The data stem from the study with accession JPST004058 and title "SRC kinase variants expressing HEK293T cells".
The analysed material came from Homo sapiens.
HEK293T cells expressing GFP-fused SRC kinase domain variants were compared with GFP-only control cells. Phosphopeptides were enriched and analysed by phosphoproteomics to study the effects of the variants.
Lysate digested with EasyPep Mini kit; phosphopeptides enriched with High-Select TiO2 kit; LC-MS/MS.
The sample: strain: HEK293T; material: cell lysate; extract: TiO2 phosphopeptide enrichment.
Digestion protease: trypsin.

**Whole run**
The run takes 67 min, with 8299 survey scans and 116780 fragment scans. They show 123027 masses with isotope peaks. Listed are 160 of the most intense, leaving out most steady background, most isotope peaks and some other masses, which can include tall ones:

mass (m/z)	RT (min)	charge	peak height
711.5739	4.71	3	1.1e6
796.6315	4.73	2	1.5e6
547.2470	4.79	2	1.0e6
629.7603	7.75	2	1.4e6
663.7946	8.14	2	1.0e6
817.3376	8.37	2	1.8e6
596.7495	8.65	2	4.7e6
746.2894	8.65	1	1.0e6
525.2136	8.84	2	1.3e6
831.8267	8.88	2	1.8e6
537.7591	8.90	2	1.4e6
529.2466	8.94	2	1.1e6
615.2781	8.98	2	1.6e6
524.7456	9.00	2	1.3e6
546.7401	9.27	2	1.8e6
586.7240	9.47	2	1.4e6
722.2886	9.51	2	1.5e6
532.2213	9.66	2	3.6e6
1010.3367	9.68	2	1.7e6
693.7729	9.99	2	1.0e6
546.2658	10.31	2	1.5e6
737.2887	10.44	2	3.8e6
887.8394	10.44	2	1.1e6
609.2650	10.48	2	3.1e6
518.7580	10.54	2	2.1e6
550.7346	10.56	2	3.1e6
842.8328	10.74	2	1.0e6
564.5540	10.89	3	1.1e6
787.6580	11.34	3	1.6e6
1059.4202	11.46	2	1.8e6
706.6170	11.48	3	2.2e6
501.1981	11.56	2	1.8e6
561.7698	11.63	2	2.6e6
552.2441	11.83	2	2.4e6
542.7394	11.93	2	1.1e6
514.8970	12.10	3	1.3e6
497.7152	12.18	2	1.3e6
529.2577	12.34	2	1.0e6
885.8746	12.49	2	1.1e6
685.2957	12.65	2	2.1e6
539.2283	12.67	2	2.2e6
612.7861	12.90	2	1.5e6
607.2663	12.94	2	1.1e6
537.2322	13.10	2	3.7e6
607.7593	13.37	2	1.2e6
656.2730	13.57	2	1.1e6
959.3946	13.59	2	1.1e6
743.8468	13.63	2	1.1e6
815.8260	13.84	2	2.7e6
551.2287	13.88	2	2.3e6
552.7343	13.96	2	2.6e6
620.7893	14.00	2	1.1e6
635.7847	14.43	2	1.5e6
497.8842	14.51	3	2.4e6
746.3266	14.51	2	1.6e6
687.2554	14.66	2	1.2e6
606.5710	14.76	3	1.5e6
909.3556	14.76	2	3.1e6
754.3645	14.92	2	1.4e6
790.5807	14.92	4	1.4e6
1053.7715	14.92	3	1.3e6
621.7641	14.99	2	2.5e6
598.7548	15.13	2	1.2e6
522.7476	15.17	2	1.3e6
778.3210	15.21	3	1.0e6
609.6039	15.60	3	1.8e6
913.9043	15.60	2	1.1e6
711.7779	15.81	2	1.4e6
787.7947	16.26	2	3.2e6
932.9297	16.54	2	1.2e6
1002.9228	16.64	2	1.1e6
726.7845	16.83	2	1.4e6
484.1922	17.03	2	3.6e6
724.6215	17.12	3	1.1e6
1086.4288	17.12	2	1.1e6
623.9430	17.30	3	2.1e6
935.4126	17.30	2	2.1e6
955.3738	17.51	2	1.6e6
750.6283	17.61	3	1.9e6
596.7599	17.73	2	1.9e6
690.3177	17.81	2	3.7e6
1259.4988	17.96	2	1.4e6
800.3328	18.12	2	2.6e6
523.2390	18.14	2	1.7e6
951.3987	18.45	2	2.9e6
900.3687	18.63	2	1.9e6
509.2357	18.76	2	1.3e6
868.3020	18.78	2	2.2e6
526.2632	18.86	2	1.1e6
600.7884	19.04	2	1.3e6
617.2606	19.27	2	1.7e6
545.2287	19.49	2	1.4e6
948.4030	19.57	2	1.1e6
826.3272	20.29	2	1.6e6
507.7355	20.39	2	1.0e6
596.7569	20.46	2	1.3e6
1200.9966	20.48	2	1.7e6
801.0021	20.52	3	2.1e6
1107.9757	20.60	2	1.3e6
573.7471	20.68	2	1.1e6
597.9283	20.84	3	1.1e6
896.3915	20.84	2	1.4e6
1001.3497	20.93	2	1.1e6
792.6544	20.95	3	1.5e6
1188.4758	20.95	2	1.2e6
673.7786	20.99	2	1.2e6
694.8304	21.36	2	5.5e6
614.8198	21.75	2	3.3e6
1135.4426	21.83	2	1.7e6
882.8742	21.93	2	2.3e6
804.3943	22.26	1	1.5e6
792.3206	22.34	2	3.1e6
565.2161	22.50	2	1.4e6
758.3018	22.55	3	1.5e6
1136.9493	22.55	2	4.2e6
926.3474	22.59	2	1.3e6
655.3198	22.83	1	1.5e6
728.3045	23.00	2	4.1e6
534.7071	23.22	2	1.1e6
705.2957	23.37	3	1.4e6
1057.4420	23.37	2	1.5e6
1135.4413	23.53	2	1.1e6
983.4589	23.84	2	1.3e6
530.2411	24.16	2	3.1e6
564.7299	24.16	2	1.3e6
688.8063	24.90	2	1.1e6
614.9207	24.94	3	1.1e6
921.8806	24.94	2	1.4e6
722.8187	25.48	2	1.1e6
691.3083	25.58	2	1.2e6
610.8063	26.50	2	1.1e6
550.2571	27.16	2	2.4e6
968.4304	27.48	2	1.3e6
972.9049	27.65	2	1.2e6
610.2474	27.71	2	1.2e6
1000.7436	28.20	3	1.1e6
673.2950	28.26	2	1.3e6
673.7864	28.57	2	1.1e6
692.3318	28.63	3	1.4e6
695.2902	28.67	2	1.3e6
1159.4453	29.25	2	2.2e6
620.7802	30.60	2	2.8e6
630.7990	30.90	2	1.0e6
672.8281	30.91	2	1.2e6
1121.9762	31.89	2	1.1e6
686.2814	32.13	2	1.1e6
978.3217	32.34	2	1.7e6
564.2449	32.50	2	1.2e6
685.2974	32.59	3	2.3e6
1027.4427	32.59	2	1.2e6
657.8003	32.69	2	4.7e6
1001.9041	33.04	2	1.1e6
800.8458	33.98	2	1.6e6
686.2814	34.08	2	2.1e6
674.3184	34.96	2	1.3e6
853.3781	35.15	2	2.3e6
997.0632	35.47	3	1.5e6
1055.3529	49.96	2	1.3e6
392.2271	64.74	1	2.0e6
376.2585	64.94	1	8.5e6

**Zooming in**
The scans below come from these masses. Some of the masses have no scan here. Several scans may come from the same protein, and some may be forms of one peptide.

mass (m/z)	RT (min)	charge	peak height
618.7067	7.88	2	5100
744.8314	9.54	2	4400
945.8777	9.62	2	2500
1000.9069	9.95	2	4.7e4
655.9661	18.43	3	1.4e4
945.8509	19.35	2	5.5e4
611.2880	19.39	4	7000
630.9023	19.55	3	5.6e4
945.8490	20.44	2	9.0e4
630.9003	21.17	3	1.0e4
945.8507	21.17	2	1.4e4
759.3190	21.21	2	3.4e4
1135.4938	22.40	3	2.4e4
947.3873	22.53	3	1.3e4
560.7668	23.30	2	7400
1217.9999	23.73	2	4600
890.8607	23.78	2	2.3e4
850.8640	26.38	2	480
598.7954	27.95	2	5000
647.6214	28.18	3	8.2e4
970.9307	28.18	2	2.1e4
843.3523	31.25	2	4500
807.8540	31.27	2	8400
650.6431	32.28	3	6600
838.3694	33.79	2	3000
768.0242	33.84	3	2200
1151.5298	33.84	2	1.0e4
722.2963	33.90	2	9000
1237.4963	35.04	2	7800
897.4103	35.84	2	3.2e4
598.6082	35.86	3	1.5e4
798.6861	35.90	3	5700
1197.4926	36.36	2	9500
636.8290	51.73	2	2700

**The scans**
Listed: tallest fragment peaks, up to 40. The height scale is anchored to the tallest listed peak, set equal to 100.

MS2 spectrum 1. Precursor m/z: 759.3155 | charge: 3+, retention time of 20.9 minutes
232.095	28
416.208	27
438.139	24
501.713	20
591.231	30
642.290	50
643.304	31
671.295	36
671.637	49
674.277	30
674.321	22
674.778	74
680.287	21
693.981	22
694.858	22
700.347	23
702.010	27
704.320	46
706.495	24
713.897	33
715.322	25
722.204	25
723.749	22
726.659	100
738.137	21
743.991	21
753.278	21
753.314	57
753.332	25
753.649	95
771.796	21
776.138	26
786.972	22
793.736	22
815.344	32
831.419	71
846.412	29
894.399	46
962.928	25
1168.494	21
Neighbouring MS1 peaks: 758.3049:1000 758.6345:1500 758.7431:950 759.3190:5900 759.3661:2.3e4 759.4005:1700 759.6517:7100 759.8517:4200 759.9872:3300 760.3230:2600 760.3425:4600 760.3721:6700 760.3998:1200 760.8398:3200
ID: S[Phospho]PSHSSSNRPFT[Phospho]PPTSTGGSK
Confidence: 0.20
Alternative assignments: S[Phospho]PSHSSS[Phospho]NRPFTPPTSTGGSK, 0.15; S[Phospho]PSHSS[Phospho]SNRPFTPPTSTGGSK, 0.10; S[Phospho]PSHS[Phospho]SSNRPFTPPTSTGGSK, 0.10; something else, 0.45
Too few site-determining ions to place the modification firmly.
From: Mediator of RNA polymerase II transcription subunit 1 (MED1, Q15648), if the peptide is right
Fragment annotation, taking the likeliest candidate:
- y9, 831.419
- y9 2+, 416.208
- y17 2+, 894.399
- y18 2+, 962.928
- y18 3+, 642.290
- y19 3+, 671.295
- b13 2+, 771.796
- b12-H3PO4 2+, 674.277
- prec-H3PO4 3+, 726.659
- prec-H2O 3+, 753.314
- prec-H2O 3+ iso1, 753.649

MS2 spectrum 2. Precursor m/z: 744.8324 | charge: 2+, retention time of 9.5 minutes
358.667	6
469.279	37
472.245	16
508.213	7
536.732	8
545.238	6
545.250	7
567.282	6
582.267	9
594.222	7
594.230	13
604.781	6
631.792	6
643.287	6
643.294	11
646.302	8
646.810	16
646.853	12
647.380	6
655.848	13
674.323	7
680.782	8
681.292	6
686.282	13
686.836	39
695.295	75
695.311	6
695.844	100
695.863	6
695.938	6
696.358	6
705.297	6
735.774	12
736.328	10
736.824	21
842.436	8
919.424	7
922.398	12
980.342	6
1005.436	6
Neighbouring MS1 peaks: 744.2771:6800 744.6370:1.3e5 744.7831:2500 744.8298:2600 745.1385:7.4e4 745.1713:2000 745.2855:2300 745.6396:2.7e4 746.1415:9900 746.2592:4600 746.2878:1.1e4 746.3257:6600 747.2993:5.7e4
ID: KEKT[Phospho]PATT[Phospho]PEAR
Confidence: 0.75
Alternative assignments: KEKT[Phospho]PAT[Phospho]TPEAR, 0.10
Too few site-determining ions to place the modification firmly.
From: THO complex subunit 2 (THOC2, Q8NI27)
Fragment annotation, taking the likeliest candidate:
- y4, 472.245
- y8, 922.398
- y11 2+, 680.782
- y9-H3PO4, 1005.436
- y10-H3PO4 2+, 567.282
- y11-H3PO4 2+, 631.792
- b4-H3PO4, 469.279
- b5-H2O, 646.302
- b8-H3PO4, 919.424
- prec-H3PO4 2+, 695.844
- prec-NH3 2+, 736.328

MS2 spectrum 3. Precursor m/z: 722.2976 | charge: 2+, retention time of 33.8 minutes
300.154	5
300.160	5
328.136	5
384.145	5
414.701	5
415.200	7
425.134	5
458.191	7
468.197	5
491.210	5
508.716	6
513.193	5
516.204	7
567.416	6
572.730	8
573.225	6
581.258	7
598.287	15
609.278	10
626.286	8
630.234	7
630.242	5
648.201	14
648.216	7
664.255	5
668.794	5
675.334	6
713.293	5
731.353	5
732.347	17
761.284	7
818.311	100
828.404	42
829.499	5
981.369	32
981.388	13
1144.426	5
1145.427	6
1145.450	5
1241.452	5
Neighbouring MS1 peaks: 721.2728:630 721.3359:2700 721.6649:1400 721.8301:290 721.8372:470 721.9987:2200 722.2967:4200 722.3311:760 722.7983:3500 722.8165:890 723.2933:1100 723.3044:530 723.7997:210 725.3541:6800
ID: ALDYYGLY[Phospho]DDR
Confidence: 0.99
From: Putative RNA-binding protein 15B (RBM15B, Q8NDT2)
Fragment annotation:
- y4, 648.201
- y5, 761.284
- y6, 818.311
- y7, 981.369
- y8, 1144.426
- y8 2+, 572.730
- y9 2+, 630.234
- b3, 300.154
- b5, 626.286
- y9-H2O, 1241.452
- a5, 598.287
- prec-H2O 2+, 713.293
- y8 iso1, 1145.427

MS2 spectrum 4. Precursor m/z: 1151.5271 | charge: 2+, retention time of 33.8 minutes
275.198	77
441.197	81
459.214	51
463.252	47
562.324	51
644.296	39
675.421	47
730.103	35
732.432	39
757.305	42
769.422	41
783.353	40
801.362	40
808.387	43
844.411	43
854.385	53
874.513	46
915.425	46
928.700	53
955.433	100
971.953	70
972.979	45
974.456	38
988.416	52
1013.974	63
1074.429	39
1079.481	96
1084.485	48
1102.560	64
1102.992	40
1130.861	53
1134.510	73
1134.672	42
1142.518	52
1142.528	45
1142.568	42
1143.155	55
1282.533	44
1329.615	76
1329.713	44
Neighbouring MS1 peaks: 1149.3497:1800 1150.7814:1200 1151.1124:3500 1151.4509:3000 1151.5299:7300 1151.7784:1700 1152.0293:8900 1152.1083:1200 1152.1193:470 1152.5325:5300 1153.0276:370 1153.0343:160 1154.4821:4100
ID: EETVVENATPDY[Phospho]AAGLVSTQK
Confidence: 0.90
From: Negative elongation factor A (NELFA, Q9H3P2)
Fragment annotation:
- y4, 463.252
- y5, 562.324
- y6, 675.421
- y7, 732.432
- y9, 874.513
- y12, 1329.615
- y15 2+, 808.387
- y18 2+, 971.953
- b4, 459.214
- b7, 801.362
- y19-NH3 2+, 1013.974
- b4-H2O, 441.197
- b7-H2O, 783.353
- b8-H2O, 854.385
- b9-H2O, 955.433
- prec-H3PO4 2+, 1102.560
- prec-H2O 2+, 1142.518

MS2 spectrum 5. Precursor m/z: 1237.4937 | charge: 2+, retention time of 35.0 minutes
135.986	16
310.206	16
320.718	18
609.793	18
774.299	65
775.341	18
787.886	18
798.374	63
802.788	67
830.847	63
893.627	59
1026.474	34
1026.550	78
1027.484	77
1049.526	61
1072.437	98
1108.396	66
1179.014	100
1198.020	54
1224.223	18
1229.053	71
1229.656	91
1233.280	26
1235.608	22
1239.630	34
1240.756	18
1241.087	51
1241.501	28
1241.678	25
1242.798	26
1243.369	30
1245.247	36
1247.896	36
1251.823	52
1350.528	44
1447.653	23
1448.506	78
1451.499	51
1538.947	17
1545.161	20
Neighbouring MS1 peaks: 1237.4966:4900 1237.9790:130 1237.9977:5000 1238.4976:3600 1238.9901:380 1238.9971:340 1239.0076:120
ID: IDFVAHDDIPYSSAGS[Phospho]DDVY[Phospho]K
Confidence: 0.10
Alternative assignments: IDFVAHDDIPYSS[Phospho]AGSDDVY[Phospho]K, 0.10; IDFVAHDDIPY[Phospho]SSAGS[Phospho]DDVYK, 0.10; IDFVAHDDIPYSS[Phospho]AGS[Phospho]DDVYK, 0.05; something else, 0.65
Too few site-determining ions to place the modification firmly.
From: Choline-phosphate cytidylyltransferase A (PCYT1A, P49585) (or a close relative), if the peptide is right
Fragment annotation, taking the likeliest candidate:
- y12, 1448.506
- b7, 798.374
- b9, 1026.474
- y12-H3PO4, 1350.528

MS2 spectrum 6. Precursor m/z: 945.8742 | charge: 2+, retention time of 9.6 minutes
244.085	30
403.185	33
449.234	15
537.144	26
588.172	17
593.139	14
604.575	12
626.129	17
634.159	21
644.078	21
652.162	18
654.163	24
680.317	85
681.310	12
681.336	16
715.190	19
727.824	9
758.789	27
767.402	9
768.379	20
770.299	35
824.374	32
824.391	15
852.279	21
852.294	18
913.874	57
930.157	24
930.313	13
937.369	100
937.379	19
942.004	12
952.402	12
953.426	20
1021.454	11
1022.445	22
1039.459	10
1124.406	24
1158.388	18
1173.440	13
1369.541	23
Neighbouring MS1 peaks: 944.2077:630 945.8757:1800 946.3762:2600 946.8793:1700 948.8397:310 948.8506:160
ID: LSSSM[Oxidation]Y[Phospho]SSQGSSGSSQSK
Confidence: 0.80
Alternative assignments: LSSSM[Oxidation]YS[Phospho]SQGSSGSSQSK, 0.05; something else, 0.15
Too few site-determining ions to place the modification firmly.
From: Mediator of RNA polymerase II transcription subunit 1 (MED1, Q15648)
Fragment annotation, taking the likeliest candidate:
- y4, 449.234
- y7, 680.317
- y9, 824.374
- y11, 1039.459
- y13, 1369.541
- y14 2+, 758.789
- b7, 852.279
- b10, 1124.406
- y11-H2O, 1021.454
- y11-NH3, 1022.445
- prec-CH4SO 2+, 913.874
- prec-NH3 2+, 937.369

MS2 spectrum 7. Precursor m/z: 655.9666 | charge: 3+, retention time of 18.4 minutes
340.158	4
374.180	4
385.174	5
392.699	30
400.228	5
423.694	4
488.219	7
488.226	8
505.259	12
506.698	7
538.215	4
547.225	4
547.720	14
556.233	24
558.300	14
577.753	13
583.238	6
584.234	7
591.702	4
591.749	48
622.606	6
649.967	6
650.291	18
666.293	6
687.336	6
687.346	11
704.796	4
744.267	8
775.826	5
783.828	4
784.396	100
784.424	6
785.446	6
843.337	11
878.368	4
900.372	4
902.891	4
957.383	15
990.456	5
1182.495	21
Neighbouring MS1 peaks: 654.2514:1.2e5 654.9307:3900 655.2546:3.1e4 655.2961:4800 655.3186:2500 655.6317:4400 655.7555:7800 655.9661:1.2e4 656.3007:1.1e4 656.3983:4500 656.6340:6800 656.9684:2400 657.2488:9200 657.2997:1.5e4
ID: TY[Phospho]RENVGGPGAPEGTPAGR
Confidence: 0.99
From: BRD4-interacting chromatin-remodeling complex-associated protein (BICRA, Q9NZM4)
Fragment annotation:
- y4, 400.228
- y6, 558.300
- y7, 687.346
- y8, 784.396
- y8 2+, 392.699
- y11 2+, 505.259
- b5, 744.267
- b6, 843.337
- b7, 900.372
- b8, 957.383
- b10 2+, 556.233
- b11, 1182.495
- b11 2+, 591.749
- b13 2+, 704.796
- b15 2+, 783.828
- b10-H2O 2+, 547.225
- b10-NH3 2+, 547.720
- b11-NH3 2+, 583.238
- prec-H2O 3+, 649.967
- prec-NH3 3+, 650.291
- int(PEGT), 385.174

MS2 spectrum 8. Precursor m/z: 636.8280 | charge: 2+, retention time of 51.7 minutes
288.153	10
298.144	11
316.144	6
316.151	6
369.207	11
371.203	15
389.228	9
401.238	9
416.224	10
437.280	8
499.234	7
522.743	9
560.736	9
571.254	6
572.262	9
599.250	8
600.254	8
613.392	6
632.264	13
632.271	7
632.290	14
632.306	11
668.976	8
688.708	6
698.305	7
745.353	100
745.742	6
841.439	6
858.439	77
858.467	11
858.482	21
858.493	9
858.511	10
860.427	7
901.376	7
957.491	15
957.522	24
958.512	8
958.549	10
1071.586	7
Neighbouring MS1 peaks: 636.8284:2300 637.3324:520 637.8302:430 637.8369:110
ID: SDLVLLY[Phospho]ELK
Confidence: 0.90
From: DNA methyltransferase 1-associated protein 1 (DMAP1, Q9NPF5)
Fragment annotation:
- y4, 632.271
- y5, 745.353
- y6, 858.439
- b3, 316.151
- b3-H2O, 298.144
- a3, 288.153
- int(LLY[Phospho]E), 599.250

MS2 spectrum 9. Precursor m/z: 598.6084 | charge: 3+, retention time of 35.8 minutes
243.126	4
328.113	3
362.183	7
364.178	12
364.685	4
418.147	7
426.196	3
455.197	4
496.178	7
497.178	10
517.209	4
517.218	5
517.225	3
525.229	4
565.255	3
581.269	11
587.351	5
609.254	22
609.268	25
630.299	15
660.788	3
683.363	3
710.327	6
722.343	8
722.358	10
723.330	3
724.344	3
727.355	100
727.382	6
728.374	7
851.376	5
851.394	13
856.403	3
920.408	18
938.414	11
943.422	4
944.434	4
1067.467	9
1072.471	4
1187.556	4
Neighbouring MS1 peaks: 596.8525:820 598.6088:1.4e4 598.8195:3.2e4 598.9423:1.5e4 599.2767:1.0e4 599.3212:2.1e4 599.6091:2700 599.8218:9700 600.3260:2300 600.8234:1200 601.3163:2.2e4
ID: HDENILESEPIVY[Phospho]R
Confidence: 0.99
From: Enhancer of mRNA-decapping protein 3 (EDC3, Q96F86)
Fragment annotation:
- y2, 418.147
- y3, 517.218
- y4, 630.299
- y5, 727.355
- y5 2+, 364.178
- y6, 856.403
- y7, 943.422
- y8, 1072.471
- b4, 496.178
- b5, 609.268
- b6, 722.343
- b7, 851.394
- b7 2+, 426.196
- b8, 938.414
- b9, 1067.467
- y5-NH3, 710.327
- b8-H2O, 920.408
- b9-H2O 2+, 525.229
- a5, 581.269

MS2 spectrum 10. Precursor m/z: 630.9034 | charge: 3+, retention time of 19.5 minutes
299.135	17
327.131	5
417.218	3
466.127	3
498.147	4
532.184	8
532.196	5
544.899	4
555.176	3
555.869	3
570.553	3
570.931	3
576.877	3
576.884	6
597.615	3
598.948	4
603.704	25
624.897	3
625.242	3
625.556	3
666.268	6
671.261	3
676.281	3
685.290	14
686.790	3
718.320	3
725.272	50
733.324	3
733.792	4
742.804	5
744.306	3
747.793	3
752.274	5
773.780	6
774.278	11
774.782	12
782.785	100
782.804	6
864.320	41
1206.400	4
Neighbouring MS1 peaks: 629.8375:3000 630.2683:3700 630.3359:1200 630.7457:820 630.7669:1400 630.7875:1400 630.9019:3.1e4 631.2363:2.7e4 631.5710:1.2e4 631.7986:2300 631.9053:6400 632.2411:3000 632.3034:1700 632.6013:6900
ID: YYDSRPGGY[Phospho]GYGY[Phospho]GR
Confidence: 0.90
Alternative assignments: YYDSRPGGY[Phospho]GY[Phospho]GYGR, 0.05
Too few site-determining ions to place the modification firmly.
From: RNA-binding protein 3 (RBM3, P98179)
Fragment annotation, taking the likeliest candidate:
- y4, 532.196
- y6, 752.274
- y7 2+, 498.147
- y9 2+, 555.176
- y10, 1206.400
- y10 2+, 603.704
- y12 2+, 725.272
- y13 2+, 782.785
- y14 2+, 864.320
- b2, 327.131
- b5, 685.290
- y13-H2O 2+, 773.780
- y13-NH3 2+, 774.278
- b11-H2O 2+, 671.261
- a2, 299.135
- prec-H2O 3+, 624.897
- y13-NH3 2+ iso1, 774.782

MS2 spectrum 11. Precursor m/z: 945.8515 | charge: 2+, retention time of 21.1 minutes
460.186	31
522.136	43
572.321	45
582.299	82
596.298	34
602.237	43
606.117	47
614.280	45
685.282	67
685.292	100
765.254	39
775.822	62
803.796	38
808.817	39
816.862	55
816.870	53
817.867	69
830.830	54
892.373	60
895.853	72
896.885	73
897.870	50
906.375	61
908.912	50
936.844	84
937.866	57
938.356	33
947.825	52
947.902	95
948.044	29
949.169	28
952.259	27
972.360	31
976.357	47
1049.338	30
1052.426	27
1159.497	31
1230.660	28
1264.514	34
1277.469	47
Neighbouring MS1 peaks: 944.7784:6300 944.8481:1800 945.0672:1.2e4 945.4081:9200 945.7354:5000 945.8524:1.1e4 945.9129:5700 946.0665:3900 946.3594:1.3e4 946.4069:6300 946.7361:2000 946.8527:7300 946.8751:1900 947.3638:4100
ID: Y[Phospho]YDSRPGGYGY[Phospho]GYGR
Confidence: 0.25
Alternative assignments: Y[Phospho]YDSRPGGY[Phospho]GYGYGR, 0.25; YY[Phospho]DSRPGGYGY[Phospho]GYGR, 0.15; Y[Phospho]YDSRPGGYGYGY[Phospho]GR, 0.10; something else, 0.25
Too few site-determining ions to place the modification firmly.
From: RNA-binding protein 3 (RBM3, P98179), if the peptide is right
Fragment annotation, taking the likeliest candidate:
- y8, 972.360
- y12 2+, 685.292
- b3, 522.136
- b5, 765.254
- b8, 976.357
- prec-H2O 2+, 936.844

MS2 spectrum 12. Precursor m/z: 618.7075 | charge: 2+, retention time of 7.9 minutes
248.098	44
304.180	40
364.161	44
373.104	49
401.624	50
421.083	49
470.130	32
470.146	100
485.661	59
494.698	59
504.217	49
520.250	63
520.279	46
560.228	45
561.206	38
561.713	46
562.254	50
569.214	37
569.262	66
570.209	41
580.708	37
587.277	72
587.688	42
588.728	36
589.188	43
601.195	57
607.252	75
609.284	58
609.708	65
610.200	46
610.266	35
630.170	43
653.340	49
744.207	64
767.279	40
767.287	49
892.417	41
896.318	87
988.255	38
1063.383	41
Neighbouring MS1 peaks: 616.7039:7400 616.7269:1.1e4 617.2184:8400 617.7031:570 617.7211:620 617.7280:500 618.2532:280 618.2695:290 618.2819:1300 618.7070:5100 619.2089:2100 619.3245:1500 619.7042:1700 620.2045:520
ID: no confident match

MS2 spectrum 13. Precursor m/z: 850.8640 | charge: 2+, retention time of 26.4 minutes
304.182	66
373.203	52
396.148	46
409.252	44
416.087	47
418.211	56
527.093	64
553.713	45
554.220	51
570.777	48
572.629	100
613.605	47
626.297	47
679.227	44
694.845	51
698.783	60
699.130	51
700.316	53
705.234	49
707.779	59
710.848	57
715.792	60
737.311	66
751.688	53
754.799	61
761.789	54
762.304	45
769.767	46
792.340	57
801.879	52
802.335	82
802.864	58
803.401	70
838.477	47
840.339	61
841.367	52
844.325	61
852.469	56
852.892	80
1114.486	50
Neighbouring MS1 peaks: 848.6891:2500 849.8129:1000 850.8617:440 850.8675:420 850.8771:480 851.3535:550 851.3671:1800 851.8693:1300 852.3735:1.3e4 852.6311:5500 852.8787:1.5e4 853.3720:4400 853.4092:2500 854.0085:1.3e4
ID: RYY[Phospho]DEVEAEGYVK
Confidence: 0.20
Alternative assignments: RY[Phospho]YDEVEAEGYVK, 0.15; RYYDEVEAEGY[Phospho]VK, 0.10; something else, 0.55
Too few site-determining ions to place the modification firmly.
From: Ubiquitin carboxyl-terminal hydrolase 11 (USP11, P51784), if the peptide is right
Fragment annotation, taking the likeliest candidate:
- y3, 409.252
- b8 2+, 553.713
- prec-H3PO4 2+, 801.879
- b8 2+ iso1, 554.220

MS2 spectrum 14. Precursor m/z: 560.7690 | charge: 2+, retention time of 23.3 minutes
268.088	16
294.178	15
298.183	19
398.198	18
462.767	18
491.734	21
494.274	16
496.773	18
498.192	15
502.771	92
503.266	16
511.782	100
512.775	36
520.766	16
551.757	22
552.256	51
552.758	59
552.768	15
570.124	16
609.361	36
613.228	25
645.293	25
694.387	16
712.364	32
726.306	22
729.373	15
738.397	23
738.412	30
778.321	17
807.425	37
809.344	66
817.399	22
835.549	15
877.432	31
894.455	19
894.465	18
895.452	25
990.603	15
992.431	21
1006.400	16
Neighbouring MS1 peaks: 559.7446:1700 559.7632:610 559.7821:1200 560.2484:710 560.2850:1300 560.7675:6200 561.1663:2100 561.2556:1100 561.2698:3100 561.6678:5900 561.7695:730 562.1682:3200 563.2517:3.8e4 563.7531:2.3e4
ID: KSS[Phospho]ETLTFK
Confidence: 0.60
Alternative assignments: KS[Phospho]SETLTFK, 0.35
Too few site-determining ions to place the modification firmly.
From: DNA methyltransferase 1-associated protein 1 (DMAP1, Q9NPF5)
Fragment annotation, taking the likeliest candidate:
- y2, 294.178
- y5, 609.361
- y6, 738.397
- y8, 992.431
- b5, 613.228
- b6, 726.306
- y7-H3PO4, 807.425
- y8-H3PO4, 894.455
- b7-H3PO4, 729.373
- b7-H2O, 809.344
- prec-H3PO4 2+, 511.782
- prec-H2O 2+, 551.757
- prec-NH3 2+, 552.256
- prec-NH3 2+ iso1, 552.758

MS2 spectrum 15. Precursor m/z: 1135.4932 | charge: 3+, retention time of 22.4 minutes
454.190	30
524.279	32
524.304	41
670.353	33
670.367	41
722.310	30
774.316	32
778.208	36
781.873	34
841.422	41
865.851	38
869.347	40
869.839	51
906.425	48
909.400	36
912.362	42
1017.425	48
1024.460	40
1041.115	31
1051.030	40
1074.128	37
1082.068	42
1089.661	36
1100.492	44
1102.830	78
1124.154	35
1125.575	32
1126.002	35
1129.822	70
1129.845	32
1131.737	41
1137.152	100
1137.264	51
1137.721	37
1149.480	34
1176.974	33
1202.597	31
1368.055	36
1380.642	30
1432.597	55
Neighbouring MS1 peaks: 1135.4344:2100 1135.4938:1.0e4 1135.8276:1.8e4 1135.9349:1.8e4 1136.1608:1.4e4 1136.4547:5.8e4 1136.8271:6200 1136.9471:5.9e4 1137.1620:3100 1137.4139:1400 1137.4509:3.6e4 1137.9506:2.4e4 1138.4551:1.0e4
ID: NAVASVQNGPGGGPSSSSIGSASKSDES[Phospho]STEETDK
Confidence: 0.20
Alternative assignments: NAVASVQNGPGGGPSSSSIGSASKSDESS[Phospho]TEETDK, 0.15; NAVASVQNGPGGGPSSSSIGSASKS[Phospho]DESSTEETDK, 0.10; NAVASVQNGPGGGPSSSSIGSAS[Phospho]KSDESSTEETDK, 0.05; something else, 0.50
Too few site-determining ions to place the modification firmly.
From: THO complex subunit 2 (THOC2, Q8NI27), if the peptide is right
Fragment annotation, taking the likeliest candidate:
- y6, 722.310
- y16 2+, 869.347
- y23 2+, 1176.974
- y28 2+, 1368.055
- b7, 670.353
- b9, 841.422
- b16, 1380.642
- b6-H2O, 524.279
- prec-H3PO4 3+, 1102.830
- prec-NH3 3+, 1129.822

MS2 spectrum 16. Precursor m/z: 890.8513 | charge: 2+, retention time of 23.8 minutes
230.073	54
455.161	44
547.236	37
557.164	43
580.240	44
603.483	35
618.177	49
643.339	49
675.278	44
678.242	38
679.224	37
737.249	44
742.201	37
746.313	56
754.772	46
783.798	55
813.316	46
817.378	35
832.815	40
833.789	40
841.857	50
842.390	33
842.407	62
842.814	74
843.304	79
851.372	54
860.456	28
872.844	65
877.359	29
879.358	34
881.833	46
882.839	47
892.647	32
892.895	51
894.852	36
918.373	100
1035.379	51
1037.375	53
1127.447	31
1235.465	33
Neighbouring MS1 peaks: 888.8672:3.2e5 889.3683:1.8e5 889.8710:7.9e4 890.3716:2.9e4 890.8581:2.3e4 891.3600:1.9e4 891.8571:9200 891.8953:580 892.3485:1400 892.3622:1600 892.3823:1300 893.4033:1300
ID: RYY[Phospho]DEVEAEGY[Phospho]VK
Confidence: 0.50
Alternative assignments: RY[Phospho]YDEVEAEGY[Phospho]VK, 0.40
Too few site-determining ions to place the modification firmly.
From: Ubiquitin carboxyl-terminal hydrolase 11 (USP11, P51784)
Fragment annotation, taking the likeliest candidate:
- y5, 675.278
- y6, 746.313
- b7, 1035.379
- b9, 1235.465
- prec-H3PO4 2+, 841.857

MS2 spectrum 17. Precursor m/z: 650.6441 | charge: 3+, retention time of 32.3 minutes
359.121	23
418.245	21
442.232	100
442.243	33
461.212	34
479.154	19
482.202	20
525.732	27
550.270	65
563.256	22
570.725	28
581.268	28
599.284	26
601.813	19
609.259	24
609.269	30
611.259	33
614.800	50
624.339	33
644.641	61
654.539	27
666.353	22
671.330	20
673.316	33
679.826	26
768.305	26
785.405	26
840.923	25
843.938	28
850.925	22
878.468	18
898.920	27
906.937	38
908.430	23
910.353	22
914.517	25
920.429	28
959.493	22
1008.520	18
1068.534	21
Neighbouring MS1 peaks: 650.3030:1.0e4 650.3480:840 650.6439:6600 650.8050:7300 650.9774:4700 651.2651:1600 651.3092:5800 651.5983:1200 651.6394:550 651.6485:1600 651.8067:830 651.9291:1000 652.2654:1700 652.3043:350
Against scan 9, this peptide measures about 156.11 Da heavier. Shared peaks include scan 9's b5. Moved by the same mass, divided by the ion's charge: scan 9's y3 to 673.316 (y4 here), y5 2+ to 442.232 (y6 2+ here).
ID: HDENILESEPIVY[Phospho]RR
Confidence: 0.90
From: Enhancer of mRNA-decapping protein 3 (EDC3, Q96F86)
Fragment annotation:
- y4, 673.316
- y6 2+, 442.232
- y8 2+, 550.270
- y9 2+, 614.800
- y10 2+, 671.330
- y14 2+, 906.937
- b5, 609.259
- b4-NH3, 479.154
- b8-H2O, 920.429
- b9-NH3 2+, 525.732
- b12-H2O 2+, 679.826
- a5, 581.268
- prec-H2O 3+, 644.641
- int(DEN), 359.121

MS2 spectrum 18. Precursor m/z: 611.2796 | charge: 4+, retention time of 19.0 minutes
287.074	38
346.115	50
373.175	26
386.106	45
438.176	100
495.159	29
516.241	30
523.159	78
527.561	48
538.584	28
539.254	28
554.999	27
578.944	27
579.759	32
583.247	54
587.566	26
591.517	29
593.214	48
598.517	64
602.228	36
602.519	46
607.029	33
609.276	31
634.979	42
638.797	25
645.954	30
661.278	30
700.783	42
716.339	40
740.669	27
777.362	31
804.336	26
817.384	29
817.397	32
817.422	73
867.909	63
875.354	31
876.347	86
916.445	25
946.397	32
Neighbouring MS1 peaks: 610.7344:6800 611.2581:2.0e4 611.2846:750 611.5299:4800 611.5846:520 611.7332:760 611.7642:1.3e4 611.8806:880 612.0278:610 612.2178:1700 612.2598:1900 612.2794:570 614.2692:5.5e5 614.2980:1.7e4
ID: QPAY[Phospho]APTTTDHQPHPNYPAQK
Confidence: 0.90
From: Isoform 8 of MYND-type zinc finger-containing chromatin reader ZMYND8 (ZMYND8, Q9ULU4-8) (or a close relative)
Fragment annotation:
- y7, 817.422
- y12 2+, 716.339
- y14 2+, 817.384
- y15 2+, 867.909
- y15 3+, 578.944
- y16 2+, 916.445
- y17 3+, 634.979
- y19 4+, 554.999
- b4-NH3, 523.159
- b5-H2O, 593.214
- b14-H2O 2+, 804.336
- prec-NH3 4+, 607.029
- int(PHPNY), 609.276

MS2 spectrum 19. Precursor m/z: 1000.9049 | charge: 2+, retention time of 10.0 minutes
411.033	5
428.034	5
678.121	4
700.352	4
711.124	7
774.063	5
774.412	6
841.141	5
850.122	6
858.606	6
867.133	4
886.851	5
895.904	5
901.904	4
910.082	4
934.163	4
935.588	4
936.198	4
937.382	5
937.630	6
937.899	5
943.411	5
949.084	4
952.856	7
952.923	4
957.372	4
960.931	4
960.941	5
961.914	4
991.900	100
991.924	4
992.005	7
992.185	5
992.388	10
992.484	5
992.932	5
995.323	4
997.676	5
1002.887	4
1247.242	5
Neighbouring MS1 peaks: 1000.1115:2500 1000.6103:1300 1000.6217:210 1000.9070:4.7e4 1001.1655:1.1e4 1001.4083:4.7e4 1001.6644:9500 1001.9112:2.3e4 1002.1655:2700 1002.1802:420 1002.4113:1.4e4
ID: DGKYDLDFKS[Phospho]PTDPS[Phospho]R
Confidence: 0.20
Alternative assignments: DGKY[Phospho]DLDFKS[Phospho]PTDPSR, 0.20; DGKYDLDFKS[Phospho]PT[Phospho]DPSR, 0.10; something else, 0.50
Too few site-determining ions to place the modification firmly.
From: Gamma-enolase (ENO2, P09104), if the peptide is right
Fragment annotation, taking the likeliest candidate:
- y15 2+, 943.411
- b8-NH3, 937.382
- prec-H2O 2+, 991.900
- prec-NH3 2+, 992.388

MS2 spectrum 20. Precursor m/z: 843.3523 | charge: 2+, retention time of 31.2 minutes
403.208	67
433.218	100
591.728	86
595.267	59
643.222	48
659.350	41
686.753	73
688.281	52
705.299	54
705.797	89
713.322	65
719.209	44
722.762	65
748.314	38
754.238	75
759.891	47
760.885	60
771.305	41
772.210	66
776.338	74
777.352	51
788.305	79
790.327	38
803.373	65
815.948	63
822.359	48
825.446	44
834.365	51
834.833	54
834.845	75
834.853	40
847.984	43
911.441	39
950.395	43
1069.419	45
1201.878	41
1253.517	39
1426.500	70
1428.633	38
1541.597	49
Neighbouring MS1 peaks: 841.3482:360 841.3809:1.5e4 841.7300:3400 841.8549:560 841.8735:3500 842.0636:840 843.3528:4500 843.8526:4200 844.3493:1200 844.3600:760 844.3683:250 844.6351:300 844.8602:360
ID: FERPMDY[Phospho]YEDLK
Confidence: 0.60
Alternative assignments: FERPMDYY[Phospho]EDLK, 0.30
Too few site-determining ions to place the modification firmly.
From: Nectin-3 (NECTIN3, Q9NQS3)
Fragment annotation, taking the likeliest candidate:
- y10 2+, 705.299
- b3, 433.218
- b6, 776.338
- b8 2+, 591.728
- b10, 1426.500
- prec-NH3 2+, 834.833
- y10 2+ iso1, 705.797

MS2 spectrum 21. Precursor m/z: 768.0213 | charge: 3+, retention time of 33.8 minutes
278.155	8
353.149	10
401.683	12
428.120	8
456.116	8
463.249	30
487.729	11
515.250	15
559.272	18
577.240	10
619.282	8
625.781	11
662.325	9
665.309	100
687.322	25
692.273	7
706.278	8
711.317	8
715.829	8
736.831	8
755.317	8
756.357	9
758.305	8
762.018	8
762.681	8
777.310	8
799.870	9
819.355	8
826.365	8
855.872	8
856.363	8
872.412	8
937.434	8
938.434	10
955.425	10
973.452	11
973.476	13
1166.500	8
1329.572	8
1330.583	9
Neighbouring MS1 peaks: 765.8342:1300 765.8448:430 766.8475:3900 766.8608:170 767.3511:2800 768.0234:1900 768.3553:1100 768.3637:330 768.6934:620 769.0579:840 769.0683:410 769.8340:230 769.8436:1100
ID: EETVVENATPDY[Phospho]AAGLVSTQK
Confidence: 0.90
From: Negative elongation factor A (NELFA, Q9H3P2)
Fragment annotation:
- y4, 463.249
- y10 2+, 559.272
- y12 2+, 665.309
- y13 2+, 715.829
- b6, 687.322
- b8, 872.412
- b9, 973.452
- y15-NH3 2+, 799.870
- b9-H2O, 955.425
- prec-H2O 3+, 762.018
- int(PDY[Phospho]), 456.116

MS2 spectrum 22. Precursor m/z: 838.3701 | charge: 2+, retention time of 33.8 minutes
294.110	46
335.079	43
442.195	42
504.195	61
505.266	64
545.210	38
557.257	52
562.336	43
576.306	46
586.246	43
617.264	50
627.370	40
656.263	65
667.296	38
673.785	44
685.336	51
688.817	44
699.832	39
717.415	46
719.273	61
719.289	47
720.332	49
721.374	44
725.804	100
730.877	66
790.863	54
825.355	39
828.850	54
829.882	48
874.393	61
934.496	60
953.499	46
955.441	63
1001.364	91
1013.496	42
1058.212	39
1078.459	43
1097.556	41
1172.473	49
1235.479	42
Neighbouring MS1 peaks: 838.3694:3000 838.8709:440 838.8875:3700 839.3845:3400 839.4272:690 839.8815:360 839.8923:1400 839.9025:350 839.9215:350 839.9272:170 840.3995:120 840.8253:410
ID: YDLIAVS[Phospho]NHYGGMR
Confidence: 0.60
Alternative assignments: YDLIAVSNHY[Phospho]GGMR, 0.30
Too few site-determining ions to place the modification firmly.
From: Ubiquitin carboxyl-terminal hydrolase 11 (USP11, P51784)
Fragment annotation, taking the likeliest candidate:
- y6, 720.332
- y8, 1001.364
- y10 2+, 586.246
- b4, 505.266
- b5, 576.306

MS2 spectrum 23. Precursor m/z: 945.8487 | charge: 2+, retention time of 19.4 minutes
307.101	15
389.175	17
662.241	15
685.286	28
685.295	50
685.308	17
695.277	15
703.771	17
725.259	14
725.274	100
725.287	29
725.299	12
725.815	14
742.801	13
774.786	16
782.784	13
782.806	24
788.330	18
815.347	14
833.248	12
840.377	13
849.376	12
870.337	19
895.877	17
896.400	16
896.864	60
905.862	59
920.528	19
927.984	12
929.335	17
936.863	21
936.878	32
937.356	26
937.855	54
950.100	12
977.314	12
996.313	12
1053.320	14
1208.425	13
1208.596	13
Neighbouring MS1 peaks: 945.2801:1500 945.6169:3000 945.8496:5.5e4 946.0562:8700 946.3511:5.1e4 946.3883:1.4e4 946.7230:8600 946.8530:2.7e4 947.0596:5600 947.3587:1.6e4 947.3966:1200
ID: YYDSRPGGY[Phospho]GY[Phospho]GYGR
Confidence: 0.40
Alternative assignments: YYDSRPGGY[Phospho]GYGY[Phospho]GR, 0.25; YYDSRPGGYGY[Phospho]GY[Phospho]GR, 0.25
Too few site-determining ions to place the modification firmly.
From: RNA-binding protein 3 (RBM3, P98179)
Fragment annotation, taking the likeliest candidate:
- y12 2+, 725.274
- y13 2+, 782.784
- b5, 685.295
- b8, 896.400
- prec-H3PO4 2+, 896.864

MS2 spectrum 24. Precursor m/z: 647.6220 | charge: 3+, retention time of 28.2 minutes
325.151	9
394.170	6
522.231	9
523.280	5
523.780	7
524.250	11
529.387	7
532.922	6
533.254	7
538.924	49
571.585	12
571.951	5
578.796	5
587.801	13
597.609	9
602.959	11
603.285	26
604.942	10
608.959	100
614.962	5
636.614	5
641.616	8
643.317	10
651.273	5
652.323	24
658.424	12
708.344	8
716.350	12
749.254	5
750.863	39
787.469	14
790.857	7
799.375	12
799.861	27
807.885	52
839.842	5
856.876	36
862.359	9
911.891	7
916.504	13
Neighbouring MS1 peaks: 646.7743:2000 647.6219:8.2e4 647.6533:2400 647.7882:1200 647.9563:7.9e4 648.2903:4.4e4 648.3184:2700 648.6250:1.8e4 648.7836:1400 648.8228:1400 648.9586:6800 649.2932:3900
ID: EVNS[Phospho]QEEEEEELLRK
Confidence: 0.99
From: BRCA1-A complex subunit RAP80 (UIMC1, Q96RL1)
Fragment annotation:
- y4, 529.387
- y5, 658.424
- y6, 787.469
- y7, 916.504
- y8 2+, 523.280
- y9 2+, 587.801
- y10 2+, 652.323
- y11 2+, 716.350
- y12 2+, 799.861
- y13 2+, 856.876
- y13 3+, 571.585
- y9-H2O 2+, 578.796
- y10-H2O 2+, 643.317
- y12-H3PO4 2+, 750.863
- y12-H2O 2+, 790.857
- y13-H3PO4 2+, 807.885
- b3-H2O, 325.151
- b6-H2O, 749.254
- prec-H3PO4 3+, 614.962
- prec-H2O 3+, 641.616

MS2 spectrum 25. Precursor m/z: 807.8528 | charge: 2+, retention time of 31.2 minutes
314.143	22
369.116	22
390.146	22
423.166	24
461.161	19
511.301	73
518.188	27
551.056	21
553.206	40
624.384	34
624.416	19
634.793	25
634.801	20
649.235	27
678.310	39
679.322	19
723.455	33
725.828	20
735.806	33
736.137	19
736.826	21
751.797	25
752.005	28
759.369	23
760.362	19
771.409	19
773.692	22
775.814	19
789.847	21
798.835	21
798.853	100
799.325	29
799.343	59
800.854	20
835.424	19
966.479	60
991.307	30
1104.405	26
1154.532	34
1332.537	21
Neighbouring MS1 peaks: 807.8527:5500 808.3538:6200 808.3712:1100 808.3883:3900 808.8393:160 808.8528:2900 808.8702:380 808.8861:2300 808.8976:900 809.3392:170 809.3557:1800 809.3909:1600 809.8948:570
ID: SGDSGGGMY[Phospho]VINLHK
Confidence: 0.99
From: DNA-directed RNA polymerase III subunit RPC3 (POLR3C, Q9BUI4)
Fragment annotation:
- y4, 511.301
- y5, 624.384
- y6, 723.455
- y7, 966.479
- y9, 1154.532
- y11 2+, 634.793
- y12 2+, 678.310
- b6, 461.161
- b7, 518.188
- b8, 649.235
- b10, 991.307
- b11, 1104.405
- prec-H2O 2+, 798.853
- prec-NH3 2+, 799.343

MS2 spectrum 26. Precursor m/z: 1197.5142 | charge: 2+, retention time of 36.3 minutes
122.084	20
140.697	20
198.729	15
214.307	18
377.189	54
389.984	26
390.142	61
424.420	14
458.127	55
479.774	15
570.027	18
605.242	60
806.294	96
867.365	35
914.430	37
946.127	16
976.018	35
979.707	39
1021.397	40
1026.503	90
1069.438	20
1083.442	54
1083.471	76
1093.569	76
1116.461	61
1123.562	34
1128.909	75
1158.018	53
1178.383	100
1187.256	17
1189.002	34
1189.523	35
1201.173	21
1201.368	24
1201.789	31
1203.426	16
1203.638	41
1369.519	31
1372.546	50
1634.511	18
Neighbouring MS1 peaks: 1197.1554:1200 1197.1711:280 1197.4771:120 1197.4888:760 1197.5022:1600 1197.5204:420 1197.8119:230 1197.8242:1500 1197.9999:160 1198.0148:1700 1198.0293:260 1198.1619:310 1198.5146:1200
ID: IDFVAHDDIPYSSAGSDDVY[Phospho]K
Confidence: 0.85
Alternative assignments: something else, 0.15
From: Choline-phosphate cytidylyltransferase A (PCYT1A, P49585) (or a close relative)
Fragment annotation:
- y2, 390.142
- y6, 806.294
- y9, 1021.397
- y19 2+, 1083.471
- b9, 1026.503
- b10, 1123.562
- prec-NH3 2+, 1189.002

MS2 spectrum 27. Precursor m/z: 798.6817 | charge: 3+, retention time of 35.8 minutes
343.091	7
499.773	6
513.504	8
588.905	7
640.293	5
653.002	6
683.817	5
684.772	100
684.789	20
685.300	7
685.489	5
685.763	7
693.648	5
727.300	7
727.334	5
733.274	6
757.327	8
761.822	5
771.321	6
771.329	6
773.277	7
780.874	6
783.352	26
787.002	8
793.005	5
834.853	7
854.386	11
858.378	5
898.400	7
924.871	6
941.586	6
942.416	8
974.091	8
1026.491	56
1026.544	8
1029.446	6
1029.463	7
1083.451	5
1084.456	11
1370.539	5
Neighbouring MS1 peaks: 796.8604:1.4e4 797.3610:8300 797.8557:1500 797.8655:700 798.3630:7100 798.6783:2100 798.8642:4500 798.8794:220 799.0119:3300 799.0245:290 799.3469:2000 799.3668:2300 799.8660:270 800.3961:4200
ID: IDFVAHDDIPY[Phospho]SSAGSDDVYK
Confidence: 0.85
Alternative assignments: something else, 0.15
From: Choline-phosphate cytidylyltransferase A (PCYT1A, P49585) (or a close relative)
Fragment annotation:
- y7, 783.352
- y8, 854.386
- y12 2+, 684.772
- y16 2+, 924.871
- y19 2+, 1083.451
- b9, 1026.491
- b12 2+, 727.300
- b15 2+, 834.853
- b13-H2O 2+, 761.822
- prec-NH3 3+, 793.005

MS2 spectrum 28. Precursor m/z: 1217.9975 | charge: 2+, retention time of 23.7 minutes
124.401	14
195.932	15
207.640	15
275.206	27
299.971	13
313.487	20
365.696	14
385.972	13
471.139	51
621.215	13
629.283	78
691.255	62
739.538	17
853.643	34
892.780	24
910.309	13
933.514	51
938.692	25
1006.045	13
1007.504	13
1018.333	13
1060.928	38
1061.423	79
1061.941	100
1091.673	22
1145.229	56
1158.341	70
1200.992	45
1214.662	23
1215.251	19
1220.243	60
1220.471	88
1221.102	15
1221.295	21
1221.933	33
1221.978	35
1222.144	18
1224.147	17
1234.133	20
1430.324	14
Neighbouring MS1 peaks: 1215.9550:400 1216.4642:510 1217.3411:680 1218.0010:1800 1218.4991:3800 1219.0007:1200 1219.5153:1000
ID: no confident match

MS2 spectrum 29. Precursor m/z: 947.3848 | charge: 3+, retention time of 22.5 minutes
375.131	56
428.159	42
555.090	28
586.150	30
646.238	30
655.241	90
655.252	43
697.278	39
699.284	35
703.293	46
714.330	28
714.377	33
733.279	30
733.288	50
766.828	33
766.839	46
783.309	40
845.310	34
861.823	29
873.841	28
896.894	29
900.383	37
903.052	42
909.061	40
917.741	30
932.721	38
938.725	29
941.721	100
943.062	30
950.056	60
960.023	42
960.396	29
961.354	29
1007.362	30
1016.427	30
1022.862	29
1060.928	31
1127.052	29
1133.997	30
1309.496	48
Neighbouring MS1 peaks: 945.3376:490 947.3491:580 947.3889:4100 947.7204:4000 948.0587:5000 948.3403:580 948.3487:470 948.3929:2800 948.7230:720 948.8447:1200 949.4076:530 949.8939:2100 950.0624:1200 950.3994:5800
ID: ENMAQESSIQEQGVTSNTS[Phospho]DSESSSK
Confidence: 0.20
Alternative assignments: ENMAQESSIQEQGVTSNTSDS[Phospho]ESSSK, 0.15; ENMAQESSIQEQGVTSNTSDSES[Phospho]SSK, 0.05; ENMAQESSIQEQGVTSNTSDSESS[Phospho]SK, 0.05; something else, 0.55
Too few site-determining ions to place the modification firmly.
From: Isoform 2 of Disks large homolog 3 (DLG3, Q92796-2) (or a close relative), if the peptide is right
Fragment annotation, taking the likeliest candidate:
- y9, 1007.362
- y12, 1309.496
- y12 2+, 655.241
- y14 2+, 733.288
- y16 2+, 861.823
- b3, 375.131
- y12-H2O 2+, 646.238
- y20-NH3 2+, 1060.928
- b4-H2O, 428.159
- prec-NH3 3+, 941.721

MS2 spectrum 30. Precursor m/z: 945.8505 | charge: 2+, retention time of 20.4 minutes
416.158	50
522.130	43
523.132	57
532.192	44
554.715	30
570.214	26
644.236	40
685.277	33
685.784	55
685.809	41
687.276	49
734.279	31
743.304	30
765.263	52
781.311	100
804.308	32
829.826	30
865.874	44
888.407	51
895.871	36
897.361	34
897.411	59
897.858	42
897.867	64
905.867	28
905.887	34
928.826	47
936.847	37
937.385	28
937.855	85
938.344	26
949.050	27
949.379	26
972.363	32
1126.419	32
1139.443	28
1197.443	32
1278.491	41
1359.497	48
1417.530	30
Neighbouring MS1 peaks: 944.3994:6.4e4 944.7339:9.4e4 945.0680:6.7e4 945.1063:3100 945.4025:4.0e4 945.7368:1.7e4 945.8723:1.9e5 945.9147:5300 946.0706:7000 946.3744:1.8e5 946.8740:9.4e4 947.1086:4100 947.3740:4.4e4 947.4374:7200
ID: YY[Phospho]DSRPGGYGYGY[Phospho]GR
Confidence: 0.50
Alternative assignments: Y[Phospho]YDSRPGGYGYGY[Phospho]GR, 0.25; something else, 0.25
Too few site-determining ions to place the modification firmly.
From: RNA-binding protein 3 (RBM3, P98179), if the peptide is right
Fragment annotation, taking the likeliest candidate:
- y4, 532.192
- y8, 972.363
- y10, 1126.419
- y12 2+, 685.277
- b3, 522.130
- b5, 765.263
- b9 2+, 570.214
- b11, 1359.497
- y13-NH3 2+, 734.279
- prec-H2O 2+, 936.847
- y12 2+ iso1, 685.784

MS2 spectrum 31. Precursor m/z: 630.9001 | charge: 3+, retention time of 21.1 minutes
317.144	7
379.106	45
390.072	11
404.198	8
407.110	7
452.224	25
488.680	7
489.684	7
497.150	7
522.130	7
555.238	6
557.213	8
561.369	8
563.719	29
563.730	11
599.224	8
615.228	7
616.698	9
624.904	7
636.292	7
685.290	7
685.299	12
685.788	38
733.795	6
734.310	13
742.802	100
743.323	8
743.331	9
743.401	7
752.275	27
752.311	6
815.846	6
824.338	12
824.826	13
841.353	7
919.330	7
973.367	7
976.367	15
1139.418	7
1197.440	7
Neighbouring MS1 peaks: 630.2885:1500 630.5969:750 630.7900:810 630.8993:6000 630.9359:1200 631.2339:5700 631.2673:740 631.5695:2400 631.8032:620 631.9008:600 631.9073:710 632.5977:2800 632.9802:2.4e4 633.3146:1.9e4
ID: Y[Phospho]YDSRPGGYGY[Phospho]GYGR
Confidence: 0.90
Alternative assignments: YY[Phospho]DSRPGGYGY[Phospho]GYGR, 0.05
Too few site-determining ions to place the modification firmly.
From: RNA-binding protein 3 (RBM3, P98179)
Fragment annotation, taking the likeliest candidate:
- y4, 452.224
- y6, 752.275
- y10 2+, 563.719
- y12 2+, 685.290
- y13 2+, 742.802
- y14 2+, 824.338
- b3, 522.130
- b7, 919.330
- b8, 976.367
- b8 2+, 488.680
- b9, 1139.418
- y13-H2O 2+, 733.795
- a2, 379.106
- prec-H2O 3+, 624.904

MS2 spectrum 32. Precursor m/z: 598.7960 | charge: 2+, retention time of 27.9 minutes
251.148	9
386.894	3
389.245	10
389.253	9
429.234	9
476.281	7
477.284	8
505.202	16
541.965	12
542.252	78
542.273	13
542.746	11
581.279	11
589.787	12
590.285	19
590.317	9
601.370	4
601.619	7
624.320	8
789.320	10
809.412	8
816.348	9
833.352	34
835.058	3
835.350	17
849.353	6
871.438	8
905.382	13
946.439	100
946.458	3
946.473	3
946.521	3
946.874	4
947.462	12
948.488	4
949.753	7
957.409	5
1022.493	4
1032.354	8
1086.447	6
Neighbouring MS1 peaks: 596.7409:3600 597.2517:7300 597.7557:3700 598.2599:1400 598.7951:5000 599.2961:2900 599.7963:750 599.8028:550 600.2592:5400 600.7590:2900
ID: LHLY[Phospho]NSLTR
Confidence: 0.99
From: Cysteine--tRNA ligase, cytoplasmic (CARS1, P49589)
Fragment annotation:
- y3, 389.253
- y4, 476.281
- y5, 590.317
- y6, 833.352
- y7, 946.439
- y8 2+, 542.252
- b2, 251.148
- prec-H2O 2+, 589.787
- prec-NH3 2+, 590.285

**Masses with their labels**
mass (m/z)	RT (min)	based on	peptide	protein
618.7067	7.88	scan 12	no label	-
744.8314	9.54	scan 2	KEKT[Phospho]PATT[Phospho]PEAR (site uncertain)	THOC2
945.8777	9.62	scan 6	LSSSM[Oxidation]Y[Phospho]SSQGSSGSSQSK (site uncertain)	MED1
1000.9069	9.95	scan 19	DGKYDLDFKS[Phospho]PTDPS[Phospho]R (only a guess)	ENO2, if the peptide is right
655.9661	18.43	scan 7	TY[Phospho]RENVGGPGAPEGTPAGR	BICRA
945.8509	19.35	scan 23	YYDSRPGGY[Phospho]GY[Phospho]GYGR (site uncertain)	RBM3
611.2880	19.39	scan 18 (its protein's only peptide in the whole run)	QPAY[Phospho]APTTTDHQPHPNYPAQK	ZMYND8 (or a close relative) (rests on one peptide)
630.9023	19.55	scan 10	YYDSRPGGY[Phospho]GYGY[Phospho]GR (site uncertain)	RBM3
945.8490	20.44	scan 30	YY[Phospho]DSRPGGYGYGY[Phospho]GR (uncertain)	RBM3, if the peptide is right
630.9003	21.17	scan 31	Y[Phospho]YDSRPGGYGY[Phospho]GYGR (site uncertain)	RBM3
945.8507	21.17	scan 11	Y[Phospho]YDSRPGGYGY[Phospho]GYGR (only a guess)	RBM3, if the peptide is right
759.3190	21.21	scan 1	S[Phospho]PSHSSSNRPFT[Phospho]PPTSTGGSK (only a guess)	MED1, if the peptide is right
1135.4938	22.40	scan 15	NAVASVQNGPGGGPSSSSIGSASKSDES[Phospho]STEETDK (only a guess)	THOC2, if the peptide is right
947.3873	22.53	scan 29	ENMAQESSIQEQGVTSNTS[Phospho]DSESSSK (only a guess)	DLG3 (or a close relative), if the peptide is right
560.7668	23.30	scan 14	KSS[Phospho]ETLTFK (site uncertain)	DMAP1
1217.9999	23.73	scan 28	no label	-
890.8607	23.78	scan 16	RYY[Phospho]DEVEAEGY[Phospho]VK (site uncertain)	USP11
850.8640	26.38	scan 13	RYY[Phospho]DEVEAEGYVK (only a guess)	USP11, if the peptide is right
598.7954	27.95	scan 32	LHLY[Phospho]NSLTR	CARS1
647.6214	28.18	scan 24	EVNS[Phospho]QEEEEEELLRK	UIMC1
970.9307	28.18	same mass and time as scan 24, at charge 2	EVNS[Phospho]QEEEEEELLRK	UIMC1
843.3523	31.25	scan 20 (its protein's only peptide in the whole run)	FERPMDY[Phospho]YEDLK (site uncertain)	NECTIN3 (rests on one peptide)
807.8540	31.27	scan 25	SGDSGGGMY[Phospho]VINLHK	POLR3C
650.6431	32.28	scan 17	HDENILESEPIVY[Phospho]RR	EDC3
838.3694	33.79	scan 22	YDLIAVS[Phospho]NHYGGMR (site uncertain)	USP11
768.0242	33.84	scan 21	EETVVENATPDY[Phospho]AAGLVSTQK	NELFA
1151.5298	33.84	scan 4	EETVVENATPDY[Phospho]AAGLVSTQK	NELFA
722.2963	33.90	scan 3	ALDYYGLY[Phospho]DDR	RBM15B
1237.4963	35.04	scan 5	IDFVAHDDIPYSSAGS[Phospho]DDVY[Phospho]K (only a guess)	PCYT1A (or a close relative), if the peptide is right
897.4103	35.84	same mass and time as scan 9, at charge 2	HDENILESEPIVY[Phospho]R	EDC3
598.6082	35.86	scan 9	HDENILESEPIVY[Phospho]R	EDC3
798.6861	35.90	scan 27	IDFVAHDDIPY[Phospho]SSAGSDDVYK	PCYT1A (or a close relative)
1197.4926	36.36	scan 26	IDFVAHDDIPYSSAGSDDVY[Phospho]K	PCYT1A (or a close relative)
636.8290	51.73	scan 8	SDLVLLY[Phospho]ELK	DMAP1

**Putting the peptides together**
- Scans 8 and 14: 2 peptides of DNA methyltransferase 1-associated protein 1 (DMAP1, Q9NPF5). These scans cover residues 40-48 and 369-378 of its 467 residues.
- Scans 9 and 17: 2 peptides of Enhancer of mRNA-decapping protein 3 (EDC3, Q96F86). These scans cover residues 246-260 of its 508 residues.
- Scans 16 and 22: 2 peptides of Ubiquitin carboxyl-terminal hydrolase 11 (USP11, P51784). These scans cover residues 754-766 and 872-885 of its 963 residues. Scan 13 may belong here too.